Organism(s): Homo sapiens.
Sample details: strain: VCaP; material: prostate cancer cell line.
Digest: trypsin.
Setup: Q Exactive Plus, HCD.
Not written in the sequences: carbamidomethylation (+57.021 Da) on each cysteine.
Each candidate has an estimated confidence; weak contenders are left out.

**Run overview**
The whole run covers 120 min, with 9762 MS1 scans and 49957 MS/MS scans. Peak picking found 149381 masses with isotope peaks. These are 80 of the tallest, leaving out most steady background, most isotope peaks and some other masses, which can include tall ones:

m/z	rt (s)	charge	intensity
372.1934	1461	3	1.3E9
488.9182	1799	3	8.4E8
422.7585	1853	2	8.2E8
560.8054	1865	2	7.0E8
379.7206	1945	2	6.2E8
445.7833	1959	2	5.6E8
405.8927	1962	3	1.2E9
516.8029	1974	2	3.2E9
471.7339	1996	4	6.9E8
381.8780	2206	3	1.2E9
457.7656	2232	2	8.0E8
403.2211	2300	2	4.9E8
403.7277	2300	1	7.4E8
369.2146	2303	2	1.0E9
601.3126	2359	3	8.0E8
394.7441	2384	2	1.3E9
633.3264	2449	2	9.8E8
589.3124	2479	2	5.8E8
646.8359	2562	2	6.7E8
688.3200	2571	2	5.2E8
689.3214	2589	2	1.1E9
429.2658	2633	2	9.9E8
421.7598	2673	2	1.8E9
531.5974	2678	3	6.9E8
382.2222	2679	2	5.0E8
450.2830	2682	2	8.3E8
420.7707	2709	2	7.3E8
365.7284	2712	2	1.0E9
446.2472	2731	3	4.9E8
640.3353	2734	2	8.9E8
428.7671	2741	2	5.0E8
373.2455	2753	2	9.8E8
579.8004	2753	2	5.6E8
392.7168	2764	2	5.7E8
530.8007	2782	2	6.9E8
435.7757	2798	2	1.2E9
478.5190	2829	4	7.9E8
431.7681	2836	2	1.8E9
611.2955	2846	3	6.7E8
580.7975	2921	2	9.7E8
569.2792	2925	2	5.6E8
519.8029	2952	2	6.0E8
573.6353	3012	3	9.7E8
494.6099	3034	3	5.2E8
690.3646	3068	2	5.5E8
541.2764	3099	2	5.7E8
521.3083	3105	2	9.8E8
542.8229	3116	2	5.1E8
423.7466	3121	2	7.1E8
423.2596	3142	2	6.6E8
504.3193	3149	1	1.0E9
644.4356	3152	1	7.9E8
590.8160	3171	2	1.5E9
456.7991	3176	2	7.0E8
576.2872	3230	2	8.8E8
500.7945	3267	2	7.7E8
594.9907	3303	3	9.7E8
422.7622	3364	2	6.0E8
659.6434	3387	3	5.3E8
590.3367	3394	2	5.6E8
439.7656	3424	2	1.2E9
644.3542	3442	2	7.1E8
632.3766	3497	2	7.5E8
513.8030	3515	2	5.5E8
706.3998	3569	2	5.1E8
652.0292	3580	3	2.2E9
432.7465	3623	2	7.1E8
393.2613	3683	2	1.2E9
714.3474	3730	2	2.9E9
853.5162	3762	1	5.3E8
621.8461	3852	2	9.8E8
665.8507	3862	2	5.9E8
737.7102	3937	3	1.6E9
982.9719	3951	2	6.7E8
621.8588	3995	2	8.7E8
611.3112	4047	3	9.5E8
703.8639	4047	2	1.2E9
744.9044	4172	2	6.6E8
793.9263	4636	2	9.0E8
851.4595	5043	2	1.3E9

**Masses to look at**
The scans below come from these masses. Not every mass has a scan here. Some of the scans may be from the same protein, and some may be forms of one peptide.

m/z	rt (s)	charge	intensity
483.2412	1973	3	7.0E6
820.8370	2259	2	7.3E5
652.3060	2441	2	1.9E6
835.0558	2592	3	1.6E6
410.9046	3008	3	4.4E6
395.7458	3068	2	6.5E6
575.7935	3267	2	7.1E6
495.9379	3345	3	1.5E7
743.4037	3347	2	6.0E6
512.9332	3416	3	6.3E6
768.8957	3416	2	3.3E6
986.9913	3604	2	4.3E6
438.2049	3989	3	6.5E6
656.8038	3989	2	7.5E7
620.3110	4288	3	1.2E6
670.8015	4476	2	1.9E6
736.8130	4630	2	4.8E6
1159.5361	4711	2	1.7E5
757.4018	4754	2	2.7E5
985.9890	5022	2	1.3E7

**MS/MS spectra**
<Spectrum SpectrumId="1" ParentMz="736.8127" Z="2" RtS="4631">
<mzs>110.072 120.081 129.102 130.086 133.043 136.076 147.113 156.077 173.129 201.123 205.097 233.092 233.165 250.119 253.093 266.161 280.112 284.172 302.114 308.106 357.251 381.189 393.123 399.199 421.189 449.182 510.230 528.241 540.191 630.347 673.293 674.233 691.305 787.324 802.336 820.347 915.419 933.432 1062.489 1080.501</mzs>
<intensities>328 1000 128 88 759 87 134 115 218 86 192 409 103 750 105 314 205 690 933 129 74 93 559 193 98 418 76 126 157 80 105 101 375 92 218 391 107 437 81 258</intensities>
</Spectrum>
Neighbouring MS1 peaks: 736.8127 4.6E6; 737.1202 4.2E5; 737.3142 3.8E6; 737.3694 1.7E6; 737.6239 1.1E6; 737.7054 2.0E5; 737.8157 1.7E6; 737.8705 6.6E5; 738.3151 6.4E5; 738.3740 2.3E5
Peak annotations: 147.113 y1; 284.172 y2; 399.199 y3; 528.241 y4; 691.305 y5; 820.347 y6; 933.432 y7; 1080.501 y8; 233.092 b2; 393.123 b3; 540.191 b4; 129.102 y1-H2O; 130.086 y1-NH3; 266.161 y2-H2O; 381.189 y3-H2O; 510.230 y4-H2O; 673.293 y5-H2O; 802.336 y6-H2O; 915.419 y7-H2O; 1062.489 y8-H2O; 205.097 a2; 253.093 int DH; 280.112 int FC-CO; 308.106 int FC; 421.189 int CFL; 110.072 imm H; 120.081 imm F; 133.043 imm C(cam); 136.076 imm Y
Hits:
1. (fo)-GFCFLEYEDHK [highly likely, 90%]
Source protein: Heterogeneous nuclear ribonucleoprotein Q (SYNCRIP, O60506) (or a close relative)

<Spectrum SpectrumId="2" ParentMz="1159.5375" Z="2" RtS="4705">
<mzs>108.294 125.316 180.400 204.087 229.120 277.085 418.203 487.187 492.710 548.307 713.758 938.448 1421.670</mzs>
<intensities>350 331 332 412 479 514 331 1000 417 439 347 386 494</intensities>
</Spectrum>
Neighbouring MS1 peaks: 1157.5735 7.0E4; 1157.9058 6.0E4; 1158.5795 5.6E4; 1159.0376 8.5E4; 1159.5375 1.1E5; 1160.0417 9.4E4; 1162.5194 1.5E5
Peak annotations: 548.307 y5; 1421.670 y13; 277.085 b2; 487.187 b4-H2O; 229.120 int VE
Hits:
1. EM(ox)VEMLFSDDSDLQLATTQK with an M+1 precursor [about even, 60%]
Source protein: Importin subunit alpha-7 (KPNA6, O60684), if the peptide is right

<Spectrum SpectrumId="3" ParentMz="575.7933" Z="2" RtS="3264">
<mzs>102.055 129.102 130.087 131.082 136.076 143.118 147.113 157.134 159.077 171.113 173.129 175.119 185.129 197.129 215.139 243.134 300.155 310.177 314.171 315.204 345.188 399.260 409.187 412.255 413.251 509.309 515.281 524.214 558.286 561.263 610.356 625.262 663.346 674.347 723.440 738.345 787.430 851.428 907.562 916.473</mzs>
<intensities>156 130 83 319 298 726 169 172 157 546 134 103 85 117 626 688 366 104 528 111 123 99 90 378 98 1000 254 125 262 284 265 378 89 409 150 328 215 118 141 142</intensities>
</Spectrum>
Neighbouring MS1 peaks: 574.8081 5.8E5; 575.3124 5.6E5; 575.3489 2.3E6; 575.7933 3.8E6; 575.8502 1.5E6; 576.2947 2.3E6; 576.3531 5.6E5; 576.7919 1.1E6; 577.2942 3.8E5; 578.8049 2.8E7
Peak annotations: 175.119 y1; 409.187 y3; 524.214 y4; 625.262 y5; 738.345 y6; 851.428 y7; 171.113 b2; 300.155 b3; 345.188 y3-CH4SO; 561.263 y5-CH4SO; 674.347 y6-CH4SO; 787.430 y7-CH4SO; 916.473 y8-CH4SO; 143.118 a2; 102.055 imm E
Hits:
1. GIEILTDM(ox)SR [almost certain, 99%]
Source protein: T-complex protein 1 subunit delta (CCT4, P50991)

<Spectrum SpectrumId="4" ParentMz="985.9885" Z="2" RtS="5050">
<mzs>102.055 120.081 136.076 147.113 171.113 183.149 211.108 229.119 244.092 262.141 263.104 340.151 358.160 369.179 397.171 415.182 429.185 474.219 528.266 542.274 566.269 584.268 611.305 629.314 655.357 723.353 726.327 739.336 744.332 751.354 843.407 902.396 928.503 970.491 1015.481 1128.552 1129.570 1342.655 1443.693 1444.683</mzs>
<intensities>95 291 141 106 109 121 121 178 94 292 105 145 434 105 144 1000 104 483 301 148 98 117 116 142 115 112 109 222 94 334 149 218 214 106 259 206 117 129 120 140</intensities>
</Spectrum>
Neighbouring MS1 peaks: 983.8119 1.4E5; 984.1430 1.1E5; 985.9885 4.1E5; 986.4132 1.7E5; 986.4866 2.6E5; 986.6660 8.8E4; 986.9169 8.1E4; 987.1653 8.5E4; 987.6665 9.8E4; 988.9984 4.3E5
Peak annotations: 147.113 y1; 262.141 y2; 474.219 y4; 739.336 y6; 902.396 y7; 1015.481 y8; 1128.552 y9; 1342.655 y11; 1443.693 y12; 229.119 b2; 358.160 b3; 415.182 b4; 528.266 b5; 629.314 b6; 744.332 b7; 843.407 b8; 584.268 y5-H2O; 211.108 b2-H2O; 340.151 b3-H2O; 397.171 b4-H2O; 611.305 b6-H2O; 726.327 b7-H2O; 171.113 int GL; 429.185 int YHQ; 542.274 int LYHQ; 102.055 imm E; 136.076 imm Y
Hits:
1. (fo)-VTEGLTDVILYHQPDDK [highly likely, 90%]
Source protein: Heterogeneous nuclear ribonucleoprotein Q (SYNCRIP, O60506)

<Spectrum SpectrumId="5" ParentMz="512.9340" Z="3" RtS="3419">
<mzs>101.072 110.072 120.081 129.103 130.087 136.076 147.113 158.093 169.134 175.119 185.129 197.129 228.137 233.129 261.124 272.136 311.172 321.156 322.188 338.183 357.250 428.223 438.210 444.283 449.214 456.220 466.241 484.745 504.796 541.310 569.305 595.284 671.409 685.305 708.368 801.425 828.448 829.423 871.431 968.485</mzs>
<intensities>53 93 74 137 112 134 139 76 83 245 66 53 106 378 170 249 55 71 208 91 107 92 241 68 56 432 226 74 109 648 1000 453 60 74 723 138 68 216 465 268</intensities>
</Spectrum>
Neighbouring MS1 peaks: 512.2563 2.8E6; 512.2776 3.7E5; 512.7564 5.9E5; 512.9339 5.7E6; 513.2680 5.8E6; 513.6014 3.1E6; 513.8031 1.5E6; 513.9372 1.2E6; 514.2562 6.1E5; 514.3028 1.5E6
Peak annotations: 175.119 y1; 338.183 y2; 466.241 y3; 595.284 y4; 708.368 y5; 871.431 y6; 968.485 y7; 484.745 y7^2+; 272.136 b2; 456.220 b4; 569.305 b5; 829.423 b7; 158.093 y1-NH3; 321.156 y2-NH3; 449.214 y3-NH3; 438.210 b4-H2O; 428.223 a4; 541.310 a5; 801.425 a7; 233.129 int PY-CO; 261.124 int PY; 101.072 imm Q; 136.076 imm Y
Hits:
1. RDPSLPYLEQYR [almost certain, 99%]
Source protein: TBC1 domain family member 9B (TBC1D9B, Q66K14)

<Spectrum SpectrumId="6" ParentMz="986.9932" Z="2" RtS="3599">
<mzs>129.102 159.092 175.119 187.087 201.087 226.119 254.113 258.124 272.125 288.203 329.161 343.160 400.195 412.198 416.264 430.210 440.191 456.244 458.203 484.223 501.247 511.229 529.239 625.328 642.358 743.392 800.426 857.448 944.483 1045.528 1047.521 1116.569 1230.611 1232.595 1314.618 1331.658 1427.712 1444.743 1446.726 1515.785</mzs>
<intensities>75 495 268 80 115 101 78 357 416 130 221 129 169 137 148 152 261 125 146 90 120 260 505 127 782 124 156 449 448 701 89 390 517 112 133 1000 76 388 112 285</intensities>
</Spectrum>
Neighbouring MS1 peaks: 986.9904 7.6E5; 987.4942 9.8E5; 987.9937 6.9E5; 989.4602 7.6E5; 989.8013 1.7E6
Peak annotations: 175.119 y1; 288.203 y2; 416.264 y3; 642.358 y5; 800.426 y7; 857.448 y8; 944.483 y9; 1045.528 y10; 1116.569 y11; 1230.611 y12; 1331.658 y13; 1444.743 y14; 1515.785 y15; 201.087 b2; 272.125 b3; 458.203 b4; 529.239 b5; 625.328 y5-NH3; 1427.712 y14-NH3; 254.113 b3-H2O; 440.191 b4-H2O; 511.229 b5-H2O; 430.210 a4; 501.247 a5; 258.124 int AW; 329.161 int AAW; 400.195 int AAWA; 159.092 imm W
Hits:
1. EAAWAITNATSGGTPEQIR [almost certain, 99%]
Source protein: Importin subunit alpha-7 (KPNA6, O60684) (or a close relative)

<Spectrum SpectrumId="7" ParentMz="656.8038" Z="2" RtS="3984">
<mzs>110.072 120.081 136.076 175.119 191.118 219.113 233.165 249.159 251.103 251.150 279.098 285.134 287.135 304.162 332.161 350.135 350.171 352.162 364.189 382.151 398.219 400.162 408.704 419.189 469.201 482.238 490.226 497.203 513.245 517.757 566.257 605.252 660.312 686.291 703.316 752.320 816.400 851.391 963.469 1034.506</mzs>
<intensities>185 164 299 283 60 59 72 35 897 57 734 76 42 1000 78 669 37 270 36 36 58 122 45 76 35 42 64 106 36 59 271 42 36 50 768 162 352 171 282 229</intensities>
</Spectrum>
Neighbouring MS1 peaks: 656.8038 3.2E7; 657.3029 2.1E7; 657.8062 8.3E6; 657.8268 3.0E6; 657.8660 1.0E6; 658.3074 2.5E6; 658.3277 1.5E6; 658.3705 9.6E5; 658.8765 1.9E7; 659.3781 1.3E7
Peak annotations: 175.119 y1; 304.162 y2; 419.189 y3; 566.257 y4; 703.316 y5; 352.162 y5^2+; 816.400 y6; 408.704 y6^2+; 963.469 y7; 482.238 y7^2+; 1034.506 y8; 517.757 y8^2+; 279.098 b2; 350.135 b3; 497.203 b4; 287.135 y2-NH3; 686.291 y5-NH3; 251.103 a2; 191.118 int AF-CO; 219.113 int AF; 251.150 int IH; 285.134 int HF; 398.219 int FIH; 400.162 int HFD; 513.245 int IHFD; 110.072 imm H; 120.081 imm F; 136.076 imm Y
Hits:
1. DYAFIHFDER [almost certain, 99%]
Source protein: Heterogeneous nuclear ribonucleoprotein Q (SYNCRIP, O60506)

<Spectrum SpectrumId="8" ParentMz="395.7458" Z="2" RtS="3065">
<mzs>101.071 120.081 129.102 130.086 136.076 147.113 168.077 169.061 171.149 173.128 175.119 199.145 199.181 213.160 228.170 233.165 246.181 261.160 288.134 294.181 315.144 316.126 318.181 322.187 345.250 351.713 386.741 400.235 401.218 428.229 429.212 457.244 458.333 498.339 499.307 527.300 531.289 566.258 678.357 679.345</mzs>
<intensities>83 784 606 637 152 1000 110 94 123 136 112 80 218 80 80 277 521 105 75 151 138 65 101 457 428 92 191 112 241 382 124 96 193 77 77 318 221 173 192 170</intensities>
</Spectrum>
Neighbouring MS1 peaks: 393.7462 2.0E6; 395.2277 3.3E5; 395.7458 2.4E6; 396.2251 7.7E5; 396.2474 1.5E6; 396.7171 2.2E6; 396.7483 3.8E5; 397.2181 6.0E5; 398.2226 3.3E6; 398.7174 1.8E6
Peak annotations: 147.113 y1; 246.181 y2; 345.250 y3; 458.333 y4; 129.102 y1-H2O; 130.086 y1-NH3; 228.170 y2-H2O; 168.077 b2-H2O; 169.061 b2-NH3; 315.144 b3-H2O; 316.126 b3-NH3; 428.229 b4-H2O; 429.212 b4-NH3; 527.300 b5-H2O; 101.071 a1; 386.741 precursor-H2O^2+; 171.149 int VV-CO; 199.145 int VV; 213.160 int IV; 233.165 int FI-CO; 261.160 int FI; 318.181 int GFI; 120.081 imm F
Hits:
1. QGFIVVK [almost certain, 99%]
Source protein: Enhancer of mRNA-decapping protein 4 (EDC4, Q6P2E9)

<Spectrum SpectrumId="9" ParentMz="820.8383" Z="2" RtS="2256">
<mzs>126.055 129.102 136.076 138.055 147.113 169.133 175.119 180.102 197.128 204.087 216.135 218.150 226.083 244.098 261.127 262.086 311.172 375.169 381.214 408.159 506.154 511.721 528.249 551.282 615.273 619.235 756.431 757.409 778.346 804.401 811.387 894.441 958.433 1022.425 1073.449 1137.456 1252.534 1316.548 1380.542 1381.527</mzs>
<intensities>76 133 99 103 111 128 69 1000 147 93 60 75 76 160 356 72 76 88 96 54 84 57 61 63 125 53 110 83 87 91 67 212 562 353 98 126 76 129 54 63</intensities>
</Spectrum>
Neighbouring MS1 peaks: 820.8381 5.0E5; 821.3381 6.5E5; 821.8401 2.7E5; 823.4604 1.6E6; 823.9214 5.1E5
Peak annotations: 147.113 y1; 218.150 y2; 381.214 y3; 1022.425 y8; 511.721 y8^2+; 1137.456 y9; 1380.542 y11; 261.127 b2; 375.169 b3; 619.235 b5; 129.102 y1-H2O; 197.128 b2-CH4SO; 311.172 b3-CH4SO; 506.154 int M(ox)NED; 136.076 imm Y
Hits:
1. LM(ox)NEDPM(diox)YSMYAK [about even, 55%]
2. LM(ox)NEDPMYSM(diox)YAK [less likely, 35%]
Source protein: Signal transducing adapter molecule 1 (STAM, Q92783)

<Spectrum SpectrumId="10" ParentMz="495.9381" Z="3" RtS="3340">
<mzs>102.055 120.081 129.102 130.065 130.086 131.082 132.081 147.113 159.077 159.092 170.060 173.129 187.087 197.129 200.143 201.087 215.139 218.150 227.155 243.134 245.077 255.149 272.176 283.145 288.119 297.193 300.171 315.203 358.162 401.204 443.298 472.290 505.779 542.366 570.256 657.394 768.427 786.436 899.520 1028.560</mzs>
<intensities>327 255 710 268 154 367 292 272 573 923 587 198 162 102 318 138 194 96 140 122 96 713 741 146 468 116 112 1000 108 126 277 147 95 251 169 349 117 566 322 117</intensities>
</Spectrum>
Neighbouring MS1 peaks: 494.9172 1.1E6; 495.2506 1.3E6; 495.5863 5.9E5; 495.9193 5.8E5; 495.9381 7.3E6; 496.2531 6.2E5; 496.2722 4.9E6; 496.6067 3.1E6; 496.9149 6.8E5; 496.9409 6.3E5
Peak annotations: 147.113 y1; 218.150 y2; 315.203 y3; 443.298 y4; 542.366 y5; 657.394 y6; 786.436 y7; 899.520 y8; 1028.560 y9; 300.171 b2; 129.102 y1-H2O; 130.086 y1-NH3; 297.193 y3-H2O; 768.427 y7-H2O; 505.779 y9-H2O^2+; 272.176 a2; 131.082 int SA-CO; 159.077 int SA; 201.087 int AE; 215.139 int EI-CO; 243.134 int EI; 245.077 int ED; 288.119 int SAE; 358.162 int IED; 401.204 int LSAE; 102.055 imm E; 159.092 imm W
Hits:
1. WLSAEIEDVKPAK [almost certain, 99%]
Source protein: NADH dehydrogenase [ubiquinone] 1 alpha subcomplex subunit 9, mitochondrial (NDUFA9, Q16795)

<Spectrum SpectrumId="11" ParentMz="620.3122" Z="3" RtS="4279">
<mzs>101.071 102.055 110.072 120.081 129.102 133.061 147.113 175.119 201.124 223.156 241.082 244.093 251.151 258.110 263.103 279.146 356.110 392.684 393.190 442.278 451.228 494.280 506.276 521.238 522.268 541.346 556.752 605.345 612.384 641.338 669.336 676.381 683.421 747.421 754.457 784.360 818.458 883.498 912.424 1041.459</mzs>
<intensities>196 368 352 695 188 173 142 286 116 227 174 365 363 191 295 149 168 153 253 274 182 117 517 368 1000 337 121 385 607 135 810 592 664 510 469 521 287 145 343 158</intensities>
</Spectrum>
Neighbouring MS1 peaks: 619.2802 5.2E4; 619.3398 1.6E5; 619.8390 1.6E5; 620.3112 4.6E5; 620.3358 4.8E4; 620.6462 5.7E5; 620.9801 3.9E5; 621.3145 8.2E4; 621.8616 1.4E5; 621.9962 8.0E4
Peak annotations: 175.119 y1; 393.190 y3; 506.276 y4; 605.345 y5; 676.381 y6; 747.421 y7; 818.458 y8; 251.151 b2; 451.228 b4; 522.268 b5; 669.336 b6; 784.360 b7; 392.684 b7^2+; 912.424 b8; 1041.459 b9; 521.238 b9^2+; 556.752 b10^2+; 442.278 y4-CH4SO; 541.346 y5-CH4SO; 612.384 y6-CH4SO; 683.421 y7-CH4SO; 754.457 y8-CH4SO; 883.498 y9-CH4SO; 223.156 a2; 641.338 a6; 244.093 int DQ; 258.110 int QE; 263.103 int FD; 101.071 imm Q; 102.055 imm E; 110.072 imm H; 120.081 imm F
Hits:
1. HIEAAFDQEAAAVLM(ox)AR [almost certain, 99%]
Source protein: Protein transport protein Sec23B (SEC23B, Q15437)

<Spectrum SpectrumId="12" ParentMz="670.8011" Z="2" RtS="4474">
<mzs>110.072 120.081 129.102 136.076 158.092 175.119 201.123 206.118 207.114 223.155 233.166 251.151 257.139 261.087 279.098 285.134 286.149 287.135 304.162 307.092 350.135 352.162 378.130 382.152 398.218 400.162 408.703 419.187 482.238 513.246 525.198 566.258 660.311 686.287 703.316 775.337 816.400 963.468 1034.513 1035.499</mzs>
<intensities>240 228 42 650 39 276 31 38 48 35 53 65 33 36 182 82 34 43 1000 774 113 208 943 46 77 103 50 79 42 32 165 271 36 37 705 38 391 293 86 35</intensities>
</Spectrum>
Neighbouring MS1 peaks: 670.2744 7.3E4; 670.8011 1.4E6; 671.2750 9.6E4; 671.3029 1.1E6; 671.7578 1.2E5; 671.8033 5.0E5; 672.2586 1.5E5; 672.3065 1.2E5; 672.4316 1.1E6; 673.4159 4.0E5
Against scan 7, this peptide measures about 27.99 Da heavier. Recurring here: scan 7's y4, y5, y5^2+, y6, y6^2+, y7, y7^2+ and y8. Shifted by that mass: scan 7's b2 to 307.092, b3 to 378.130, b4 to 525.198.
Peak annotations: 175.119 y1; 304.162 y2; 419.187 y3; 566.258 y4; 703.316 y5; 352.162 y5^2+; 816.400 y6; 408.703 y6^2+; 963.468 y7; 482.238 y7^2+; 1034.513 y8; 307.092 b2; 378.130 b3; 525.198 b4; 775.337 b6; 158.092 y1-NH3; 286.149 y2-H2O; 287.135 y2-NH3; 686.287 y5-NH3; 279.098 a2; 350.135 a3; 223.155 int IH-CO; 251.151 int IH; 257.139 int HF-CO; 285.134 int HF; 398.218 int FIH; 400.162 int HFD; 513.246 int IHFD; 110.072 imm H; 120.081 imm F; 136.076 imm Y
Hits:
1. (fo)-DYAFIHFDER [highly likely, 90%]
Source protein: Heterogeneous nuclear ribonucleoprotein Q (SYNCRIP, O60506)

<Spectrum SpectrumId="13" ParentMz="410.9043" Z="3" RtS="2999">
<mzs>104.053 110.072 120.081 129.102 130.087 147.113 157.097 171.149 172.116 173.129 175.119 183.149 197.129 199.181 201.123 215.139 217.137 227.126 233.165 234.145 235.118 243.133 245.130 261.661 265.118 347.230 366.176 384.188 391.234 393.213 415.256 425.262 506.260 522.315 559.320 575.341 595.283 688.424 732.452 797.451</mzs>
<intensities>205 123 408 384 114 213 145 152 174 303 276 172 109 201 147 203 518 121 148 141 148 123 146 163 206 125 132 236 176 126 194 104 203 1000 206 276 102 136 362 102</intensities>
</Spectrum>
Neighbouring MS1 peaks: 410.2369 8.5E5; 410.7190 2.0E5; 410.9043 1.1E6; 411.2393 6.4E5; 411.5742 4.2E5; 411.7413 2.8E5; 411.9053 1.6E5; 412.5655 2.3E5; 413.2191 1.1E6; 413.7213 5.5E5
Peak annotations: 175.119 y1; 425.262 y3; 522.315 y4; 261.661 y4^2+; 732.452 y6; 415.256 y7^2+; 384.188 b4-H2O; 110.072 imm H
Hits:
1. QSVSPPIPHLR [almost certain, 99%]
Source protein: TBC1 domain family member 9B (TBC1D9B, Q66K14)

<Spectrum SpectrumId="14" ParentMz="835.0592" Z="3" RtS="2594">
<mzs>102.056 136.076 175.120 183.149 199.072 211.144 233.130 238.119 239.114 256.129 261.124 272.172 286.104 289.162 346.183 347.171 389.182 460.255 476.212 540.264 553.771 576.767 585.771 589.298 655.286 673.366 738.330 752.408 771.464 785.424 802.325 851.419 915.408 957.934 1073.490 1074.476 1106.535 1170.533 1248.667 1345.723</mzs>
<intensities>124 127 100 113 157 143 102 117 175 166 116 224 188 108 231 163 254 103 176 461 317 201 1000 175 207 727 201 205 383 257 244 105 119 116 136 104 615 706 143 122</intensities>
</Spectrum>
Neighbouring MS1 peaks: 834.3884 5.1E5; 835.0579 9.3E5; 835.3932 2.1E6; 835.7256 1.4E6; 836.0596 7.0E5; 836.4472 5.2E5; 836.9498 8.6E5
Peak annotations: 175.120 y1; 289.162 y3; 346.183 y4; 540.264 y6; 655.286 y7; 802.325 y8; 915.408 y9; 1073.490 y11; 1170.533 y12; 585.771 y12^2+; 957.934 y20^2+; 211.144 b2; 589.298 b5; 785.424 b7; 738.330 y8-CH4SO; 1106.535 y12-CH4SO; 553.771 y12-CH4SO^2+; 576.767 y12-H2O^2+; 183.149 a2; 233.130 int PY-CO; 238.119 int SAP-H2O; 256.129 int SAP; 261.124 int PY; 389.182 int PYQ; 476.212 int PYQS; 102.056 imm E; 136.076 imm Y
Hits:
1. IPYQSPVSSSESAPGTIM(ox)N(deam)GHGGGR [almost certain, 99%]
Source protein: Ubiquitin-associated protein 2 (UBAP2, Q5T6F2)

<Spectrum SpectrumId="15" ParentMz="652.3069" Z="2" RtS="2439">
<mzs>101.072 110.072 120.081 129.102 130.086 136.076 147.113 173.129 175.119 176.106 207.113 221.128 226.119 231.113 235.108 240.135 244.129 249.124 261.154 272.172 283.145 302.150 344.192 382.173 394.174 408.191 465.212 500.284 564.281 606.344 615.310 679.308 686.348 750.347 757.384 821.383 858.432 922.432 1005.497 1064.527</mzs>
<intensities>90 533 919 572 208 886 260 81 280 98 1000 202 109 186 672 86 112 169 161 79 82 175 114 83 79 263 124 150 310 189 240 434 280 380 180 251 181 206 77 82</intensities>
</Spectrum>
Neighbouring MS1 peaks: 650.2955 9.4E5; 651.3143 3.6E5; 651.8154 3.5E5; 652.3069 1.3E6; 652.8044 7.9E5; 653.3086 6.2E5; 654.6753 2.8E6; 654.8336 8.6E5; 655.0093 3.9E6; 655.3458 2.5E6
Peak annotations: 147.113 y1; 261.154 y2; 408.191 y3; 564.281 y5; 679.308 y6; 750.347 y7; 821.383 y8; 922.432 y9; 235.108 b2; 382.173 b3; 129.102 y1-H2O; 130.086 y1-NH3; 244.129 y2-NH3; 344.192 y3-CH4SO; 500.284 y5-CH4SO; 615.310 y6-CH4SO; 686.348 y7-CH4SO; 757.384 y8-CH4SO; 858.432 y9-CH4SO; 1005.497 y10-CH4SO; 465.212 b4-H2O; 207.113 a2; 221.128 int FT-CO; 231.113 int FT-H2O; 249.124 int FT; 120.081 imm F; 136.076 imm Y
Hits:
1. AYFTAAN(deam)GVM(ox)NK [almost certain, 99%]
Source protein: Very long chain fatty acid elongase 2 (ELOVL2, Q9NXB9)

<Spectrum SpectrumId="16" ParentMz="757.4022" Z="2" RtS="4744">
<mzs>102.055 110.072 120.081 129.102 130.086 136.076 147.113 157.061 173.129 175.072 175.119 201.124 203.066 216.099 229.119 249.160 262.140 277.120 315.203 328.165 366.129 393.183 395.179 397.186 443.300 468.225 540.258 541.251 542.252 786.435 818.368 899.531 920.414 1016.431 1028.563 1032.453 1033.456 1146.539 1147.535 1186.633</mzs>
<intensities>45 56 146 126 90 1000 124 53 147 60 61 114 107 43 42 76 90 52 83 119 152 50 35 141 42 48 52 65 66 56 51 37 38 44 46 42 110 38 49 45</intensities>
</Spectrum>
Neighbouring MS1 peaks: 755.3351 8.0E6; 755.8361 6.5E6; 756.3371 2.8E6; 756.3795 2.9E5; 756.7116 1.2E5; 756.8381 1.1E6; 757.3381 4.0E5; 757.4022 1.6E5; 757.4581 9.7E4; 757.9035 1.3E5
Compared with scan 10, this peptide measures about 28.00 Da heavier. Recurring here: scan 10's y1, y3, y4, y7 and y9. Shifted by that mass: that scan's b2 to 328.165.
Peak annotations: 147.113 y1; 315.203 y3; 443.300 y4; 786.435 y7; 1028.563 y9; 1186.633 y11; 328.165 b2; 129.102 y1-H2O; 130.086 y1-NH3; 201.124 y2-NH3; 397.186 b3-H2O; 468.225 b4-H2O; 102.055 imm E
Hits:
1. (fo)-WLSAEIEDVKPAK [highly likely, 90%]
Source protein: NADH dehydrogenase [ubiquinone] 1 alpha subcomplex subunit 9, mitochondrial (NDUFA9, Q16795)

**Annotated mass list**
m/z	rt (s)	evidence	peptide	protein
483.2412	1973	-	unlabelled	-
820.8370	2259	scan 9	LM(ox)NEDPM(diox)YSMYAK (site uncertain)	STAM
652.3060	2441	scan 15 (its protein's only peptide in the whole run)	AYFTAAN(deam)GVM(ox)NK	ELOVL2 (rests on one peptide)
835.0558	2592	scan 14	IPYQSPVSSSESAPGTIM(ox)N(deam)GHGGGR	UBAP2
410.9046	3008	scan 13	QSVSPPIPHLR	TBC1D9B
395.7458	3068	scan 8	QGFIVVK	EDC4
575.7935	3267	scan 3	GIEILTDM(ox)SR	CCT4
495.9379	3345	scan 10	WLSAEIEDVKPAK	NDUFA9
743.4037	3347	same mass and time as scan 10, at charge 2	WLSAEIEDVKPAK	NDUFA9
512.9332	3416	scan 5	RDPSLPYLEQYR	TBC1D9B
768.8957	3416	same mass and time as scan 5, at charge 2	RDPSLPYLEQYR	TBC1D9B
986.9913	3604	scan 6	EAAWAITNATSGGTPEQIR	KPNA6 (or a close relative)
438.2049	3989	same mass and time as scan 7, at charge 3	DYAFIHFDER	SYNCRIP
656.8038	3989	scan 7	DYAFIHFDER	SYNCRIP
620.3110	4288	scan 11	HIEAAFDQEAAAVLM(ox)AR	SEC23B
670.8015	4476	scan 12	(fo)-DYAFIHFDER	SYNCRIP
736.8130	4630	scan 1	(fo)-GFCFLEYEDHK	SYNCRIP (or a close relative)
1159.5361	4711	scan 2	EM(ox)VEMLFSDDSDLQLATTQK with an M+1 precursor (uncertain)	KPNA6, if the peptide is right
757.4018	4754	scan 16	(fo)-WLSAEIEDVKPAK	NDUFA9
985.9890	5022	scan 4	(fo)-VTEGLTDVILYHQPDDK	SYNCRIP

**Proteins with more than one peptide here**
- Scans 1, 4, 7 and 12: 3 peptides of Heterogeneous nuclear ribonucleoprotein Q (SYNCRIP, O60506). These scans cover residues 266-282, 287-297 and 372-381 of its 623 residues. 1 of the peptides could also come from a close relative.
- Scans 5 and 13: 2 peptides of TBC1 domain family member 9B (TBC1D9B, Q66K14). These scans cover residues 738-748 and 847-858 of its 1250 residues.